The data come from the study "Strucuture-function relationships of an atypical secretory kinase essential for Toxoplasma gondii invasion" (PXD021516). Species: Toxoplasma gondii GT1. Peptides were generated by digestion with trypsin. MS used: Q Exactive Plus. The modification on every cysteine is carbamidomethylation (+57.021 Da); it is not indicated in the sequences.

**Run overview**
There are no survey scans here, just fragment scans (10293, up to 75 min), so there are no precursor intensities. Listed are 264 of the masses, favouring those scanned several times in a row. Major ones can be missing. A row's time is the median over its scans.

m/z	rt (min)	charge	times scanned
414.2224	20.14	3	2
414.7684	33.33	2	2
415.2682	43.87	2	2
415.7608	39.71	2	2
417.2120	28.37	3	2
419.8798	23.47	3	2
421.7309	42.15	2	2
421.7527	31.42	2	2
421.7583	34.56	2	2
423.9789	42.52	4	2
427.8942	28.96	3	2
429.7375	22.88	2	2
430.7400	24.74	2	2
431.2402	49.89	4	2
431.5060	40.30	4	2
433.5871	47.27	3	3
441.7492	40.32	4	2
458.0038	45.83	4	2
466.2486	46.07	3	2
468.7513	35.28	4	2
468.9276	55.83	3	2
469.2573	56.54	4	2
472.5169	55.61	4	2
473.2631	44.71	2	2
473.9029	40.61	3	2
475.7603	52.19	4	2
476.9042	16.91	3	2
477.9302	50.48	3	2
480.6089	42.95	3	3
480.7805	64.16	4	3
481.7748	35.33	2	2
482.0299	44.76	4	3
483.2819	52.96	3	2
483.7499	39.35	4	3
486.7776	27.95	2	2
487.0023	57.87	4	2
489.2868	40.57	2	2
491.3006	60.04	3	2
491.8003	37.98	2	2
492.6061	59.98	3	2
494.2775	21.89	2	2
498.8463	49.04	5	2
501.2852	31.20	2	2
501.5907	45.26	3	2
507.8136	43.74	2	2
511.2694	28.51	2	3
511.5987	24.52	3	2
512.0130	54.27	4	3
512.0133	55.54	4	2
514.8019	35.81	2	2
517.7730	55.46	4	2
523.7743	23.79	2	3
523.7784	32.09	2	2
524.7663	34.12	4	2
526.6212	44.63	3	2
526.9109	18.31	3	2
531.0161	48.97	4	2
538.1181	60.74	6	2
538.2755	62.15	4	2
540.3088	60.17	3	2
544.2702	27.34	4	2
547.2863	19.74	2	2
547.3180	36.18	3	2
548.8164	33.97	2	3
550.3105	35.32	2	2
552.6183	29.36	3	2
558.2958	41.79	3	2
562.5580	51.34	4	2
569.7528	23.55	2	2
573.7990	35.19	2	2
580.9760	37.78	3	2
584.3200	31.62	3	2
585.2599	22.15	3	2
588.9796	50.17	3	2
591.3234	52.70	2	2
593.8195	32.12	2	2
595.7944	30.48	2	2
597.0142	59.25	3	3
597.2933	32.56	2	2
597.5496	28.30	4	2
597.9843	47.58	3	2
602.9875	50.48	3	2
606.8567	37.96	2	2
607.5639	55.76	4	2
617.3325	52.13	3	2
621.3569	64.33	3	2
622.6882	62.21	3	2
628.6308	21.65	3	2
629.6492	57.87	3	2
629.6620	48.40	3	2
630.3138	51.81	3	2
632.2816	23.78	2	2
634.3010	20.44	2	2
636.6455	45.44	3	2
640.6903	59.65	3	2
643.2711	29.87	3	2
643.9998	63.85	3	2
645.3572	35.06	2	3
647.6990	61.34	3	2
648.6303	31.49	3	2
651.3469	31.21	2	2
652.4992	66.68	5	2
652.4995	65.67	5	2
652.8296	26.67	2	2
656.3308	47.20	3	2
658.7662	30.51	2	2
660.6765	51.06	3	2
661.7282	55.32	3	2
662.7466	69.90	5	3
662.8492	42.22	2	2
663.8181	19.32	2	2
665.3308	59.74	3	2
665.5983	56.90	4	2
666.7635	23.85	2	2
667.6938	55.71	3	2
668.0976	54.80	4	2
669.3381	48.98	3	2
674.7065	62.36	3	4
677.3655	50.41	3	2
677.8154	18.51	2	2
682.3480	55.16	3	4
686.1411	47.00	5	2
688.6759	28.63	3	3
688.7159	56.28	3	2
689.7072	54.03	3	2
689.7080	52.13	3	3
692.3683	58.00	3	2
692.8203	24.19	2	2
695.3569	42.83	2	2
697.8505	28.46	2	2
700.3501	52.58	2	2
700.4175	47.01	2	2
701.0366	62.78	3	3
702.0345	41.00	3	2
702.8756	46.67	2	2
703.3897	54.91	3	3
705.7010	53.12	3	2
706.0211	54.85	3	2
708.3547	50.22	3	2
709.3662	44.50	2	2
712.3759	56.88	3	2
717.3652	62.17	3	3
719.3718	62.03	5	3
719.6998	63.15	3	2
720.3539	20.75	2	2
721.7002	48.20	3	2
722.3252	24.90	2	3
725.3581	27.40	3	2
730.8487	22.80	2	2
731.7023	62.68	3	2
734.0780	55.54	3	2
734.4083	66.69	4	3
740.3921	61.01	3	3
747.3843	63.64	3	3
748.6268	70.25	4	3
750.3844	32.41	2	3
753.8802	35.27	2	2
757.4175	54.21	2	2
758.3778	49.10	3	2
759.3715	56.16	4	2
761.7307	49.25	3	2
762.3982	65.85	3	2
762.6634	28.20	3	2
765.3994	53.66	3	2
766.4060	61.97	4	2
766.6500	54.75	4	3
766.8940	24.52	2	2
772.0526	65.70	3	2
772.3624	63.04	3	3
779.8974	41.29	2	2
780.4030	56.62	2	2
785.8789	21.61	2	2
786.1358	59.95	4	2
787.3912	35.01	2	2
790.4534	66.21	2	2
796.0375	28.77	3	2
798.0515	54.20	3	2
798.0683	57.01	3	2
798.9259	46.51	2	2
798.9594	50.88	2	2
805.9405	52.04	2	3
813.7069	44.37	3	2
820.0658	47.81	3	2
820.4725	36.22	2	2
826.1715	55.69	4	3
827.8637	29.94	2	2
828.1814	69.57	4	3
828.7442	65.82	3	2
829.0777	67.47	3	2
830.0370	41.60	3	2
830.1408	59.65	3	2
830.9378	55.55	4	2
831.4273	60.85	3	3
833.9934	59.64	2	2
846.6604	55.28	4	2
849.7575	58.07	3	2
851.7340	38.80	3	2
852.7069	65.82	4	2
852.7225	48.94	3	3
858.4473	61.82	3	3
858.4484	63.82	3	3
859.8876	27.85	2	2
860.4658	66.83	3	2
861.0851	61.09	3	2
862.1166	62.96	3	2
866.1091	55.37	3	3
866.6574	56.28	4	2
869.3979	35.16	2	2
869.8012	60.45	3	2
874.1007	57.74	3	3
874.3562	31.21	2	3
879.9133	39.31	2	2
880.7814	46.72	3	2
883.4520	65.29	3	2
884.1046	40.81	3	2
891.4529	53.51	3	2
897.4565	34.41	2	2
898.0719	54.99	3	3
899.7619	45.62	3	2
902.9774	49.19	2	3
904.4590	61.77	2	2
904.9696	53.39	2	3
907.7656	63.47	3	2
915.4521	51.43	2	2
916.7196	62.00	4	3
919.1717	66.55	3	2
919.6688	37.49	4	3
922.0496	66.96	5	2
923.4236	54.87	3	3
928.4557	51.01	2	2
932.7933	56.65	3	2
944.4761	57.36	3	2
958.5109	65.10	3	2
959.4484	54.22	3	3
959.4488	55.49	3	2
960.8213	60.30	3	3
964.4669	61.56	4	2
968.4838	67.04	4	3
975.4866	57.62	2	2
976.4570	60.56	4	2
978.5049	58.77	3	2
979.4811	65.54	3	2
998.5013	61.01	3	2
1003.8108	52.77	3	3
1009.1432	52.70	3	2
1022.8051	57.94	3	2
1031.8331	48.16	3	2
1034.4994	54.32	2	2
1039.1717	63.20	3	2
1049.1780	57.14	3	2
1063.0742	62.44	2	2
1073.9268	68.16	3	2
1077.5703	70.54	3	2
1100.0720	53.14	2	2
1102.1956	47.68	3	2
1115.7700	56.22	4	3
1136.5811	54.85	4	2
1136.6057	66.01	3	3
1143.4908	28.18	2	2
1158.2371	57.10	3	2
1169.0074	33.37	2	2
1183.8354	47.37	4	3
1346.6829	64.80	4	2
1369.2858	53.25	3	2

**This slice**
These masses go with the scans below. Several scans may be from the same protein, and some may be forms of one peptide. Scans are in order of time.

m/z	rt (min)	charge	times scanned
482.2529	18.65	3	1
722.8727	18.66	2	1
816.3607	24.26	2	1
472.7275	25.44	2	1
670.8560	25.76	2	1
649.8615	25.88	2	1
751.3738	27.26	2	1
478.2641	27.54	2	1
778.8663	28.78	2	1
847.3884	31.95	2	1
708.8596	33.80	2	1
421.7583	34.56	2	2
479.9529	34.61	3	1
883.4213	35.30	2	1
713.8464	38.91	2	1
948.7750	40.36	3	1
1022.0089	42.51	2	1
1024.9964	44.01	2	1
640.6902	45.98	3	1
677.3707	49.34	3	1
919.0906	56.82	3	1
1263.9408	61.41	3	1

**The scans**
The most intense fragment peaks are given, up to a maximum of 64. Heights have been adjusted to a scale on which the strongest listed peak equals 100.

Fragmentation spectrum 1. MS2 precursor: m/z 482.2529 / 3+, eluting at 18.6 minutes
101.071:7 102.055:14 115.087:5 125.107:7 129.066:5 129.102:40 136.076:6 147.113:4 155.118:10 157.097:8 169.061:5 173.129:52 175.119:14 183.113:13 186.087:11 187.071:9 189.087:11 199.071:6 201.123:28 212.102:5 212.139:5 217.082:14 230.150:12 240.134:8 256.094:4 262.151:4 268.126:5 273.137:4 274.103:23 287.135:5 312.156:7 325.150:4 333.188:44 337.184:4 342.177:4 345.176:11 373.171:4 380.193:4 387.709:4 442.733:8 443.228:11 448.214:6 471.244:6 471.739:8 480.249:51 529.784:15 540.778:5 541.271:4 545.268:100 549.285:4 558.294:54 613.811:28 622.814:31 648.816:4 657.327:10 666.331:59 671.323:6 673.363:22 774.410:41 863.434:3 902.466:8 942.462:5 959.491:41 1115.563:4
Match: LSEGVGQTKPDASR, 0.99
Source protein: Transmembrane protein (TGGT1_312150, S7UST7)
Assigned peaks:
101.071	immonium Q
102.055	immonium E
129.102	int(GV-CO)
157.097	int(GV)
169.061	int(EG-H2O)
173.129	a2
175.119	y1
183.113	b2-H2O
186.087	int(GQ)
187.071	int(EG)
189.087	int(SE-CO)
199.071	int(SE-H2O)
201.123	b2
212.139	int(TK-H2O)
217.082	int(SE)
230.150	int(TK)
256.094	int(SEG-H2O)
262.151	y2
273.137	y5^2
274.103	int(SEG)
287.135	int(GQT)
312.156	b3-H2O
333.188	y3
337.184	y6^2
342.177	int(GVGQ)
373.171	int(SEGV)
387.709	y7^2
442.733	y8-H2O^2
443.228	y8-NH3^2
448.214	y4
471.244	y9-H2O^2
471.739	y9-NH3^2
480.249	y9^2
529.784	y10^2
545.268	y5
549.285	y11-H2O^2
558.294	y11^2
613.811	y12-H2O^2
622.814	y12^2
657.327	y13-H2O^2
666.331	y13^2
673.363	y6
774.410	y7
902.466	y8
942.462	y9-NH3
959.491	y9

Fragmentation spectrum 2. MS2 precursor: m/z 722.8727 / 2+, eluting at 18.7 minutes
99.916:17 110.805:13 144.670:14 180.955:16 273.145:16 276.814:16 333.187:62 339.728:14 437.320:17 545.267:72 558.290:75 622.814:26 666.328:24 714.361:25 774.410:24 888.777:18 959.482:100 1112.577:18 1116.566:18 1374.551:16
Same neutral mass as scan 1, in a different charge state and at about the same time. The peaks in common include scan 1's y3, y5, y7, y9, y11^2, y12^2 and y13^2.
Match: LSEGVGQTKPDASR, 0.99
Source protein: Transmembrane protein (TGGT1_312150, S7UST7)
Assigned peaks:
333.187	y3
545.267	y5
558.290	y11^2
622.814	y12^2
666.328	y13^2
714.361	parent-NH3^2
774.410	y7
959.482	y9

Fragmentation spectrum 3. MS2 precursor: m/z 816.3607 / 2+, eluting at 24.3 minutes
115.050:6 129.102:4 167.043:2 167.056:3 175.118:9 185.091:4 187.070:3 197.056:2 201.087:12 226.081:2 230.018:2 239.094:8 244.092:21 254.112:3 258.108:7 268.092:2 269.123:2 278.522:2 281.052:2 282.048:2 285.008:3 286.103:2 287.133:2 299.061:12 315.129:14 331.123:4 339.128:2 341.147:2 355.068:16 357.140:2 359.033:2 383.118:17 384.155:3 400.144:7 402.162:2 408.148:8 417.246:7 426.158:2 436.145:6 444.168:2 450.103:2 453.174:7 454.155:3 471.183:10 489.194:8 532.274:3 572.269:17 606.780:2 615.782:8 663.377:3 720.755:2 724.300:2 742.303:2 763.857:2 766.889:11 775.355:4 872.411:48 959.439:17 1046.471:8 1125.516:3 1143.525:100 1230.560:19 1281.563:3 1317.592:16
Match: GGEASSPSSPGGEDLER, 0.99
Source protein: Uncharacterized protein (TGGT1_265180, S7UI07)
Assigned peaks:
115.050	b2
175.118	y1
185.091	int(SP)
187.070	int(GE)
201.087	int(EA)
226.081	b3-H2O
244.092	b3
258.108	int(GEA)
287.133	y2-NH3
315.129	b4
341.147	int(PGGE)
384.155	b5-H2O
402.162	b5
417.246	y3
471.183	b6-H2O
489.194	b6
532.274	y4
572.269	y11^2
606.780	y12-H2O^2
615.782	y12^2
742.303	b9-H2O
775.355	y7
872.411	y8
959.439	y9
1046.471	y10
1125.516	y11-H2O
1143.525	y11
1230.560	y12
1317.592	y13

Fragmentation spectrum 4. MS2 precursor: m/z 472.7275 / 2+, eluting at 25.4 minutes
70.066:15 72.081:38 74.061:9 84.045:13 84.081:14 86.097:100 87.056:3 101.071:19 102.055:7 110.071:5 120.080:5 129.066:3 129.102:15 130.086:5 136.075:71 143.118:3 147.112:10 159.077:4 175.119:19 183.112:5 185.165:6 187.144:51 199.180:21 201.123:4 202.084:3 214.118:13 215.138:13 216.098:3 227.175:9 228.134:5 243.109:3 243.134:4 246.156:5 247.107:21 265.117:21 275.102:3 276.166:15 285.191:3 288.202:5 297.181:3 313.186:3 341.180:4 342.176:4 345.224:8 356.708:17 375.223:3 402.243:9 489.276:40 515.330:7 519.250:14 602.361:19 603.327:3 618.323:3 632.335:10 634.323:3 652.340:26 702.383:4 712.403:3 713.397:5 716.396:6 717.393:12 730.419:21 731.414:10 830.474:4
Match: EYYSNIR, 0.95
Source protein: RNA helicase (TGGT1_233520, S7V2Z5)
Assigned peaks:
84.045	immonium E-H2O
86.097	immonium L/I
87.056	immonium N
102.055	a1
136.075	immonium Y
175.119	y1
265.117	a2
275.102	b2-H2O
288.202	y2
402.243	y3
489.276	y4
634.323	y5-H2O
652.340	y5

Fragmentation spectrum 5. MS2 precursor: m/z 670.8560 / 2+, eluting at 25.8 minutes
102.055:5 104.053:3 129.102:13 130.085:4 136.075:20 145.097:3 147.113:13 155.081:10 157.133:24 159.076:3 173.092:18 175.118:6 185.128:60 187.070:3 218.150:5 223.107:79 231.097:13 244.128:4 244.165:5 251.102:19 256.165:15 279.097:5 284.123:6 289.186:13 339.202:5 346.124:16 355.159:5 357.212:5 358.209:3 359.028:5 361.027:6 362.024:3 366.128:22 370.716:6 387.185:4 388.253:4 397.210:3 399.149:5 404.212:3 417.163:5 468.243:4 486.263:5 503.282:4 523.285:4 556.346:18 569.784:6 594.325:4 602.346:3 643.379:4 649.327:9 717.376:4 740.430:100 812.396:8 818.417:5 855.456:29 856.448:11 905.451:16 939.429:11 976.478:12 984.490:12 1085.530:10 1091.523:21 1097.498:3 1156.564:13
Match: LAATEDPSPAVAAK, 0.99
Source protein: Uncharacterized protein (TGGT1_265180, S7UI07)
Assigned peaks:
102.055	immonium E
129.102	y1-H2O
130.085	y1-NH3
145.097	int(AT-CO)
147.113	y1
155.081	int(AT-H2O)
157.133	a2
173.092	int(AT)
185.128	b2
218.150	y2
231.097	int(TE)
244.128	int(AAT)
256.165	b3
289.186	y3
339.202	b4-H2O
346.124	int(TED)
357.212	b4
370.716	y8^2
388.253	y4
417.163	int(ATED)
468.243	b5-H2O
486.263	b5
523.285	int(PSPAVA)
556.346	y6
569.784	y12-H2O^2
643.379	y7
740.430	y8
855.456	y9
984.490	y10
1085.530	y11
Apparently also in the isolation window: SYDASTDVVQEK/2 at m/z 671.31, with b2 251.102, b3 366.128, y3 404.212, y4 503.282, y5 602.346, y6 717.376, y8 905.451, y10 1091.523

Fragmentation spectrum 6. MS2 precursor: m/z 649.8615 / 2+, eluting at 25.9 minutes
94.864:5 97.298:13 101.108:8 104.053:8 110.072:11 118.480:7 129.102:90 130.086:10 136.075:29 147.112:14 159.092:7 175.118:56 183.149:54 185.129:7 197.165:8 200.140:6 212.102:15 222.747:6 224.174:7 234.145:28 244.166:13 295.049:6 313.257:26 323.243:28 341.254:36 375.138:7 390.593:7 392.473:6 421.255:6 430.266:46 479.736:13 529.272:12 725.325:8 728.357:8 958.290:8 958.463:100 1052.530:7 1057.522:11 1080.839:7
Match: KIVPNEGMPVSK, 0.90
Source protein: Putative heat shock protein 40 (TGGT1_265310, A0A125YIC5)
Assigned peaks:
101.108	a1
104.053	immonium M
129.102	y1-H2O
130.086	y1-NH3
147.112	y1
212.102	int(PN)
224.174	b2-H2O
234.145	y2
313.257	a3
323.243	b3-H2O
341.254	b3
430.266	y4
479.736	y9^2
529.272	y10^2
958.463	y9
1057.522	y10

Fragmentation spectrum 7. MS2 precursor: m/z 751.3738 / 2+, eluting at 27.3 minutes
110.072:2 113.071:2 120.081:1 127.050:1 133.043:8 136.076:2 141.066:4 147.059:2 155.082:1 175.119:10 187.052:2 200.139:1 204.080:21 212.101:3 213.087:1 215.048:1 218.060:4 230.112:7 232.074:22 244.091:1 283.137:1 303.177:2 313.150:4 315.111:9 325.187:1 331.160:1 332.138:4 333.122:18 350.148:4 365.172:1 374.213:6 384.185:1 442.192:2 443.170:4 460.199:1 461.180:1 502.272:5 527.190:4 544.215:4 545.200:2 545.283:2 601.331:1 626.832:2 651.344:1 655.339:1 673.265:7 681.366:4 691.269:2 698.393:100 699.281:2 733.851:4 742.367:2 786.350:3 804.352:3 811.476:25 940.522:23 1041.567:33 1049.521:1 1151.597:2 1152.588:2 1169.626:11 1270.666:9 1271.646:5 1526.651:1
Match: CATQTEIPVQAQR, 0.99
Source protein: Ubiquitin family protein (TGGT1_223680, S7UWA0)
Assigned peaks:
133.043	a1
175.119	y1
204.080	a2
212.101	int(TQ-H2O)
230.112	int(TQ)
232.074	b2
303.177	y2
313.150	int(TQT-H2O)
315.111	b3-H2O
325.187	int(PVQ)
331.160	int(TQT)
333.122	b3
374.213	y3
443.170	b4-H2O
460.199	int(TQTE)
461.180	b4
502.272	y4
544.215	b5-H2O
545.200	b5-NH3
626.832	y11-H2O^2
673.265	b6-H2O
681.366	y6-NH3
691.269	b6
698.393	y6
742.367	parent-H2O^2
786.350	b7-H2O
804.352	b7
811.476	y7
940.522	y8
1041.567	y9
1152.588	y10-NH3
1169.626	y10
1270.666	y11

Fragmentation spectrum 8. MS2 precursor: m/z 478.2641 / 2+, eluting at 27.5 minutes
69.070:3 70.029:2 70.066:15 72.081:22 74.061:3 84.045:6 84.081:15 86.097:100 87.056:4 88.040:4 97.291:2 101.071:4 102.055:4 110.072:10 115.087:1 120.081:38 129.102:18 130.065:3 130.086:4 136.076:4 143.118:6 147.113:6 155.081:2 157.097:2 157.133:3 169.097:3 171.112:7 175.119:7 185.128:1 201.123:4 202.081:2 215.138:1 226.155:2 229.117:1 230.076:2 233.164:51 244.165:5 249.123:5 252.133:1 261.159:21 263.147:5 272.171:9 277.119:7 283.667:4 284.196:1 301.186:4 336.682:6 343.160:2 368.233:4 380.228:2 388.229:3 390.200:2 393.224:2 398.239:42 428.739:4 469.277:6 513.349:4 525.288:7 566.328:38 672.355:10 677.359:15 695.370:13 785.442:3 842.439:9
Match: IFEPAPGPK, 0.99
Source protein: RNA helicase (TGGT1_233520, S7V2Z5)
Assigned peaks:
70.066	immonium P
84.045	immonium E-H2O
84.081	immonium K-NH3
86.097	immonium L/I
102.055	immonium E
120.081	immonium F
129.102	y1-H2O
130.086	y1-NH3
147.113	y1
155.081	int(PG)
169.097	int(PA)
226.155	y2-H2O
233.164	a2
244.165	y2
249.123	int(FE-CO)
252.133	int(PGP)
261.159	b2
277.119	int(FE)
283.667	y6^2
301.186	y3
380.228	y4-H2O
390.200	b3
398.239	y4
469.277	y5
566.328	y6
677.359	y7-H2O
695.370	y7
842.439	y8

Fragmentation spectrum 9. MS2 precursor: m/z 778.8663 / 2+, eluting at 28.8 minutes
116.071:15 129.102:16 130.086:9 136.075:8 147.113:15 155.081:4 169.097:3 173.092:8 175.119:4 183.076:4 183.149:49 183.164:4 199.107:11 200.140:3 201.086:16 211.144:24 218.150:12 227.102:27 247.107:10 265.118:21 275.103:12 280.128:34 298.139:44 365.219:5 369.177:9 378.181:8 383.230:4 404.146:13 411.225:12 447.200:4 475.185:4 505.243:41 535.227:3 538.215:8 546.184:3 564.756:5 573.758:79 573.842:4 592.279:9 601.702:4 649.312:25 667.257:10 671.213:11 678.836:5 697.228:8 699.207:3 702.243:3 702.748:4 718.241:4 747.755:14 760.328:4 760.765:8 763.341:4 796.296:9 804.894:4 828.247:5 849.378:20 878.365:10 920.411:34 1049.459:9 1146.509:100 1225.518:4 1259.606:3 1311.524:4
Match: EAPLPEAAEGSPCTK, 0.99
Source protein: Transmembrane protein (TGGT1_312150, S7UST7)
Assigned peaks:
129.102	y1-H2O
130.086	y1-NH3
147.113	y1
169.097	int(AP)
173.092	a2
183.076	b2-H2O
183.149	int(PL-CO)
199.107	int(PE-CO)
201.086	b2
211.144	int(PL)
227.102	int(PE)
280.128	b3-H2O
298.139	b3
369.177	int(PEAA)
383.230	a4
411.225	b4
505.243	y4
564.756	y11-H2O^2
573.758	y11^2
592.279	y5
760.328	y7-H2O
849.378	y8
920.411	y9
1049.459	y10
1146.509	y11
1259.606	y12

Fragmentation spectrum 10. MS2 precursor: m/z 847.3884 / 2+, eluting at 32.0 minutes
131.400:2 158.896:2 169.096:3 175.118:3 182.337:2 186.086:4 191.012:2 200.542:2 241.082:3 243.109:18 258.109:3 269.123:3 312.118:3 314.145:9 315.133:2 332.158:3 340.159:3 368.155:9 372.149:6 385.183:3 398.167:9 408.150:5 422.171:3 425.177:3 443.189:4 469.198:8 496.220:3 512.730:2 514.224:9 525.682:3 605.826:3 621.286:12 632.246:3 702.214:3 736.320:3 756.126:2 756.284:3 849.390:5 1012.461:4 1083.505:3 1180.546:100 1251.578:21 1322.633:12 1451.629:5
Match: GGQEAAPAYLDEETSR, 0.99
Source protein: Uncharacterized protein (TGGT1_265180, S7UI07)
Assigned peaks:
169.096	int(AP)
175.118	y1
186.086	int(GQ)
243.109	b3
258.109	int(QE)
315.133	int(GQE)
332.158	int(PAY)
372.149	b4
425.177	b5-H2O
443.189	b5
496.220	b6-H2O
514.224	b6
621.286	y5
736.320	y6
849.390	y7
1012.461	y8
1083.505	y9
1180.546	y10
1251.578	y11
1322.633	y12

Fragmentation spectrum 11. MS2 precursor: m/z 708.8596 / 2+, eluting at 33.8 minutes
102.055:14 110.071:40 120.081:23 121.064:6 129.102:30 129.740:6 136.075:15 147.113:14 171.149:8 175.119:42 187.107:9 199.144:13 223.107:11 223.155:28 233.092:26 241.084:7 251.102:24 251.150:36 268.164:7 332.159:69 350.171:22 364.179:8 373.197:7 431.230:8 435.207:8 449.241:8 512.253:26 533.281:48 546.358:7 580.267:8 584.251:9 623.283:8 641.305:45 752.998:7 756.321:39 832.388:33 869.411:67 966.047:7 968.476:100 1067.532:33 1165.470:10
Match: YSVVVLDEAHER, 0.99
Source protein: RNA helicase (TGGT1_233520, S7V2Z5)
Assigned peaks:
102.055	immonium E
110.071	immonium H
136.075	immonium Y
171.149	int(VV-CO)
175.119	y1
187.107	int(SV)
199.144	int(VV)
223.107	a2
233.092	b2-H2O
251.102	b2
332.159	b3-H2O
350.171	b3
431.230	b4-H2O
435.207	y7^2
449.241	b4
512.253	y4
623.283	y5-H2O
641.305	y5
756.321	y6
869.411	y7
968.476	y8
1067.532	y9

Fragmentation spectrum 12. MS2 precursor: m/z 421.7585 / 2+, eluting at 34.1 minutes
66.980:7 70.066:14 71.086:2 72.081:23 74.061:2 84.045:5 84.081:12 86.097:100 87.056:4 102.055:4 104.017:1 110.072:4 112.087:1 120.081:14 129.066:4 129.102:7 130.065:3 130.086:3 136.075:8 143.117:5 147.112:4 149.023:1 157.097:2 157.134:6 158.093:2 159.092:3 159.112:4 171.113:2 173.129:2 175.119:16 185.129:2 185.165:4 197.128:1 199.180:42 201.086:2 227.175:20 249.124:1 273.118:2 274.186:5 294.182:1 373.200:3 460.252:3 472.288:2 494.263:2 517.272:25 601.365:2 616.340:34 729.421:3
Match: LLVQDVR, 0.70 / none of these, 0.30
Assigned peaks:
72.081	immonium V
84.045	immonium Q-NH3
86.097	immonium L/I
112.087	immonium R-NH3
158.093	y1-NH3
175.119	y1
199.180	a2
227.175	b2
274.186	y2
517.272	y4
616.340	y5
729.421	y6

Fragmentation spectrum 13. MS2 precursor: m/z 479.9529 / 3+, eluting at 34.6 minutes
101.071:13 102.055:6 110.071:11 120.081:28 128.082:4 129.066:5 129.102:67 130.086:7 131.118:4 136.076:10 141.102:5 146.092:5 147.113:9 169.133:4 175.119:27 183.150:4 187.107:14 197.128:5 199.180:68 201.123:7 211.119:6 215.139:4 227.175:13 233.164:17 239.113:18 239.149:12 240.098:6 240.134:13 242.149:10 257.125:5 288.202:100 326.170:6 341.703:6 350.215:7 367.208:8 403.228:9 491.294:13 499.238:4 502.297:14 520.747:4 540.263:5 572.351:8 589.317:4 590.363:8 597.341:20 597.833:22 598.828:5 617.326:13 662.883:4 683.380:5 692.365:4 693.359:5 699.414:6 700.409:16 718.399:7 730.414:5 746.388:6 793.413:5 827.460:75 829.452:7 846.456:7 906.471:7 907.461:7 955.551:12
Match: LIQQKPLDVDLR, 0.99
Source protein: Transmembrane protein (TGGT1_312150, S7UST7)
Assigned peaks:
101.071	immonium Q
175.119	y1
199.180	a2
227.175	b2
242.149	int(IQ)
257.125	int(QQ)
288.202	y2
326.170	int(PLD)
403.228	y3
502.297	y4
540.263	int(PLDVD)
597.341	y10-H2O^2
597.833	y10-NH3^2
617.326	y5
662.883	y11^2
730.414	y6
827.460	y7
955.551	y8

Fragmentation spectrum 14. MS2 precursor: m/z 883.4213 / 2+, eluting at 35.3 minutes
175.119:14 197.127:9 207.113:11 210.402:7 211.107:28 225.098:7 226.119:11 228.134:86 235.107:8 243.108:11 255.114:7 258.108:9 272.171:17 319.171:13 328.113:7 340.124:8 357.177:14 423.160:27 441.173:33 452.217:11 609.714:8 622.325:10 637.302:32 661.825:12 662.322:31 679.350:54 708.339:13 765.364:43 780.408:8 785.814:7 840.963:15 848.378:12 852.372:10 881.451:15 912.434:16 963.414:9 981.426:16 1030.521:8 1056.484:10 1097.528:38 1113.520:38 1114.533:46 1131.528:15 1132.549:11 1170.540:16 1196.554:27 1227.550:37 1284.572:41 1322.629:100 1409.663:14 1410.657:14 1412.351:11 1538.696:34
Match: VQESPQSETTPFYPR, 0.99
Source protein: GDP-mannose 4,6-dehydratase (TGGT1_238940, S7URR8)
Assigned peaks:
175.119	y1
211.107	b2-NH3
226.119	int(PQ)
228.134	b2
258.108	int(QE)
272.171	y2
357.177	b3
661.825	y11^2
662.322	y5-NH3
679.350	y5
780.408	y6
881.451	y7
1097.528	y9
1322.629	y11
1409.663	y12
1410.657	y12 iso1
1538.696	y13

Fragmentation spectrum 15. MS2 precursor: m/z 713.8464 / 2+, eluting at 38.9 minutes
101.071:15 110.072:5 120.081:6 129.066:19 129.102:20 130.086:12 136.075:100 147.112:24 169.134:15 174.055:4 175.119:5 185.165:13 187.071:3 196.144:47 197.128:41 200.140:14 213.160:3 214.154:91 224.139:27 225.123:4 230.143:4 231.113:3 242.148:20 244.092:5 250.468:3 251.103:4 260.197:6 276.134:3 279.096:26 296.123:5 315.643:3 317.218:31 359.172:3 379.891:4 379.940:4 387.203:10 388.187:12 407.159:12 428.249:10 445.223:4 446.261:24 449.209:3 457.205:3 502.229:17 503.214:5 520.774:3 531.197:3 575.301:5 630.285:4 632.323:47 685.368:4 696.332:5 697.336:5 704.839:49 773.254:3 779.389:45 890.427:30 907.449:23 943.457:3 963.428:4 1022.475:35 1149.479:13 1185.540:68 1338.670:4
Match: QIYDQFGEEGLK, 0.99
Source protein: Putative heat shock protein 40 (TGGT1_265310, A0A125YIC5)
Assigned peaks:
101.071	a1
120.081	immonium F
129.102	y1-H2O
130.086	y1-NH3
136.075	immonium Y
147.112	y1
187.071	int(GE)
214.154	a2
224.139	b2-H2O
225.123	b2-NH3
242.148	b2
244.092	int(DQ)
251.103	int(YD-CO)
260.197	y2
276.134	int(QF)
279.096	int(YD)
317.218	y3
387.203	b3-H2O
388.187	b3-NH3
428.249	y4-H2O
445.223	y8-H2O^2
446.261	y4
502.229	b4-H2O
503.214	b4-NH3
575.301	y5
630.285	b5-H2O
632.323	y6
704.839	parent-H2O^2
779.389	y7
890.427	y8-NH3
907.449	y8
1022.475	y9
1149.479	b10-H2O
1185.540	y10

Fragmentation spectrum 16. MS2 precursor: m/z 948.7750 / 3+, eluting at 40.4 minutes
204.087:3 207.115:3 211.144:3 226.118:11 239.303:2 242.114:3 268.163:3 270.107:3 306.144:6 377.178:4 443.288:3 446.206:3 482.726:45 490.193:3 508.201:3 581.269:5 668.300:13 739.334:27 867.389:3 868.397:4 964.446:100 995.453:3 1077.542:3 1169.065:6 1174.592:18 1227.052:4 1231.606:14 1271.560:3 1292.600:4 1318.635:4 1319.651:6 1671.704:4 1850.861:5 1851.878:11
Match: TGFSDGTEAKPSNFSSGPLPQASGFSDR, 0.99
Source protein: RNA helicase (TGGT1_233520, S7V2Z5)
Assigned peaks:
211.144	int(PL)
226.118	int(PQ)
242.114	int(SGP)
268.163	int(GPL)
306.144	b3
377.178	y3
446.206	int(PSNF)
482.726	y9^2
490.193	b5-H2O
508.201	b5
581.269	y5
668.300	y6
739.334	y7
867.389	y8
868.397	y17-H2O^2
964.446	y9
1077.542	y10
1169.065	y23^2
1174.592	y11
1231.606	y12
1318.635	y13
1850.861	y18
1851.878	y18 iso1

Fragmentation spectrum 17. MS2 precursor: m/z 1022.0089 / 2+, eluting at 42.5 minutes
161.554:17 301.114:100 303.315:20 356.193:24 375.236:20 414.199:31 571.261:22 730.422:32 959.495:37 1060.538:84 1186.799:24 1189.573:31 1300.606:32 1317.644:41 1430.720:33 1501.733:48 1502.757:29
Match: DANIQALQETGGDVNAAISR, 0.99
Source protein: Ubiquitin family protein (TGGT1_223680, S7UWA0)
Assigned peaks:
301.114	b3
356.193	int(NIQ)
375.236	y3
414.199	b4
730.422	y7
959.495	y10
1060.538	y11
1189.573	y12
1300.606	y13-NH3
1317.644	y13
1430.720	y14

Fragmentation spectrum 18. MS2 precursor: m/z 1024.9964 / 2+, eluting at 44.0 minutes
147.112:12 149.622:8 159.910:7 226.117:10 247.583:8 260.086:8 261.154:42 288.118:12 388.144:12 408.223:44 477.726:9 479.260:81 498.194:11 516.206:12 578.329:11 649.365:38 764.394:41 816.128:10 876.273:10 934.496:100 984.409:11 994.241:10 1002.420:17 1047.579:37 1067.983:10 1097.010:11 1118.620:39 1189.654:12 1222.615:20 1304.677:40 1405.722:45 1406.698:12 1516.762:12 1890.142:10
Match: AGSGDQQTDAAIGLDAVAFNK, 0.99
Source protein: Transmembrane protein (TGGT1_312150, S7UST7)
Assigned peaks:
147.112	y1
260.086	int(SGD)
261.154	y2
288.118	int(TDA)
388.144	b5
408.223	y3
479.260	y4
498.194	b6-H2O
516.206	b6
578.329	y5
649.365	y6
764.394	y7
934.496	y9
984.409	b11-H2O
1002.420	b11
1047.579	y10
1118.620	y11
1189.654	y12
1304.677	y13
1405.722	y14
1516.762	y15-NH3

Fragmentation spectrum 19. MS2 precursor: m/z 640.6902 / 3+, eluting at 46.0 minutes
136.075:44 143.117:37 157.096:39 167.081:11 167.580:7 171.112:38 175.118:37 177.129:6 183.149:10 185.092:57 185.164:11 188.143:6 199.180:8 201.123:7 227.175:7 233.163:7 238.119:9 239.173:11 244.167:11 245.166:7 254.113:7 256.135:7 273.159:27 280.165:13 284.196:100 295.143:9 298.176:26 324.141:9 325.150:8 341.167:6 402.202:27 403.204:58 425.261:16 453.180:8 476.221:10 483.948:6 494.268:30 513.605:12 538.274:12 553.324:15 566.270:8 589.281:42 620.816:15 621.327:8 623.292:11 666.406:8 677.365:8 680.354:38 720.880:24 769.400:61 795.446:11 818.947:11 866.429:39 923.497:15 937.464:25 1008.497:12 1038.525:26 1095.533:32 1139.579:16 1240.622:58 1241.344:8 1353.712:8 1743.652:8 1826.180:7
Match: GLIVPSITTDQELQHLR, 0.99
Source protein: Eukaryotic translation initiation factor 6 (EIF6, S7UJK7)
Assigned peaks:
143.117	a2
171.112	b2
175.118	y1
280.165	int(PSI-H2O)
284.196	b3
298.176	int(PSI)
425.261	y3
553.324	y4
620.816	y10^2
666.406	y5
677.365	y11^2
720.880	y12^2
769.400	y13^2
795.446	y6
818.947	y14^2
923.497	y7
1038.525	y8
1139.579	y9
1240.622	y10
1353.712	y11

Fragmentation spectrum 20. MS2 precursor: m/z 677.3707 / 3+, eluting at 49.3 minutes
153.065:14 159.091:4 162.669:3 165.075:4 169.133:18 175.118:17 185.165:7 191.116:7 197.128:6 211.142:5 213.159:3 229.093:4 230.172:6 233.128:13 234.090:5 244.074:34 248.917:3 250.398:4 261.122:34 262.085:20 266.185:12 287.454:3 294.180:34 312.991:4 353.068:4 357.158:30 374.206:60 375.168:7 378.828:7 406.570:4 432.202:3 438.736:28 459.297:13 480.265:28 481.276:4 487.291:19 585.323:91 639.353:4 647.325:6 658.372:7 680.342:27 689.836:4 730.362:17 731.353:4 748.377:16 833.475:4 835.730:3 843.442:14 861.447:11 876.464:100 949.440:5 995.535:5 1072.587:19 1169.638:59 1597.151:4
Match: CTIPYLLPPVPVAEPAHR, 0.99
Source protein: Transmembrane protein (TGGT1_312150, S7UST7)
Assigned peaks:
169.133	int(PV-CO)
175.118	y1
197.128	int(PV)
211.142	int(IP)
233.128	int(PY-CO)
234.090	a2
244.074	b2-H2O
261.122	int(PY)
262.085	b2
294.180	int(PPV)
357.158	b3-H2O
374.206	int(IPY)
375.168	b3
438.736	y8^2
480.265	y4
487.291	int(IPYL)
585.323	y11^2
680.342	y6
730.362	b6-H2O
843.442	b7-H2O
861.447	b7
876.464	y8
1072.587	y10
1169.638	y11

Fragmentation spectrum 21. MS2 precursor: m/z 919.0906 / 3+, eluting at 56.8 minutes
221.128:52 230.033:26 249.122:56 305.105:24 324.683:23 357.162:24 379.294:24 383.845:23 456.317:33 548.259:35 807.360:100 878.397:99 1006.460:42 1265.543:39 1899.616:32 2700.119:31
Match: TFLNPQMMQASLQMQQAMQNMQR, 0.90
Source protein: Ubiquitin family protein (TGGT1_223680, S7UWA0)
Assigned peaks:
221.128	a2
249.122	b2
548.259	y4
807.360	y6
878.397	y7
1006.460	y8
1265.543	y10

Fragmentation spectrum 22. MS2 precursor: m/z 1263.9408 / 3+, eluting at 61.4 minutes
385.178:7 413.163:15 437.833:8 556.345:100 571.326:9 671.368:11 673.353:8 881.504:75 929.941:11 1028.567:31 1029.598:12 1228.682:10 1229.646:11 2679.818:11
Match: ALEQLNYLGALDDEGELSPEGESMAEFPLDPQLAK, 0.60 / none of these, 0.40
Source protein: RNA helicase (TGGT1_233520, S7V2Z5), if the peptide is right
Assigned peaks:
413.163	int(PEGE)
556.345	y5
671.368	y6
881.504	y8
929.941	y17^2
1028.567	y9

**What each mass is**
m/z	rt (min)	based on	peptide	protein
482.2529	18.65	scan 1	LSEGVGQTKPDASR	Transmembrane protein (S7UST7)
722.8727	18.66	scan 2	LSEGVGQTKPDASR	Transmembrane protein (S7UST7)
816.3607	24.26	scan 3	GGEASSPSSPGGEDLER	Uncharacterized protein (S7UI07)
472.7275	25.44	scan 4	EYYSNIR	RNA helicase (S7V2Z5)
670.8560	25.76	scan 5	LAATEDPSPAVAAK	Uncharacterized protein (S7UI07)
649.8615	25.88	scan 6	KIVPNEGMPVSK	Putative heat shock protein 40 (A0A125YIC5)
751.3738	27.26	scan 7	CATQTEIPVQAQR	Ubiquitin family protein (S7UWA0)
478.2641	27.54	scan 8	IFEPAPGPK	RNA helicase (S7V2Z5)
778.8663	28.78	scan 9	EAPLPEAAEGSPCTK	Transmembrane protein (S7UST7)
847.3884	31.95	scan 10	GGQEAAPAYLDEETSR	Uncharacterized protein (S7UI07)
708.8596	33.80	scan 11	YSVVVLDEAHER	RNA helicase (S7V2Z5)
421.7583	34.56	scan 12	LLVQDVR (uncertain)	-
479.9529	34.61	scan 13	LIQQKPLDVDLR	Transmembrane protein (S7UST7)
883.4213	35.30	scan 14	VQESPQSETTPFYPR	GDP-mannose 4,6-dehydratase (S7URR8)
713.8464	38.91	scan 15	QIYDQFGEEGLK	Putative heat shock protein 40 (A0A125YIC5)
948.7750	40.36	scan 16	TGFSDGTEAKPSNFSSGPLPQASGFSDR	RNA helicase (S7V2Z5)
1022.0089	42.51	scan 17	DANIQALQETGGDVNAAISR	Ubiquitin family protein (S7UWA0)
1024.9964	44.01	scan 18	AGSGDQQTDAAIGLDAVAFNK	Transmembrane protein (S7UST7)
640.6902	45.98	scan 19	GLIVPSITTDQELQHLR	EIF6
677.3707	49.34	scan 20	CTIPYLLPPVPVAEPAHR	Transmembrane protein (S7UST7)
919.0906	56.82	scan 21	TFLNPQMMQASLQMQQAMQNMQR	Ubiquitin family protein (S7UWA0)
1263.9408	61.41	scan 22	ALEQLNYLGALDDEGELSPEGESMAEFPLDPQLAK (uncertain)	RNA helicase (S7V2Z5), if the peptide is right

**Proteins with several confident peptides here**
- Scans 1, 2, 9, 13, 18 and 20: 5 peptides of Transmembrane protein (TGGT1_312150, S7UST7). These scans cover residues 202-222, 252-265, 271-285, 383-400 and 422-433 of its 567 residues.
- Scans 3, 5 and 10: 3 peptides of Uncharacterized protein (TGGT1_265180, S7UI07). These scans cover residues 13-26, 153-169 and 336-351 of its 452 residues.
- Scans 4, 8, 11 and 16: 4 peptides of RNA helicase (TGGT1_233520, S7V2Z5). These scans cover residues 34-61, 238-249, 382-390 and 672-678 of its 801 residues. Scan 22 may belong here too.
- Scans 6 and 15: 2 peptides of Putative heat shock protein 40 (TGGT1_265310, A0A125YIC5). These scans cover residues 66-77 and 290-301 of its 336 residues.
- Scans 7, 17 and 21: 3 peptides of Ubiquitin family protein (TGGT1_223680, S7UWA0). These scans cover residues 33-45, 223-245 and 372-391 of its 399 residues.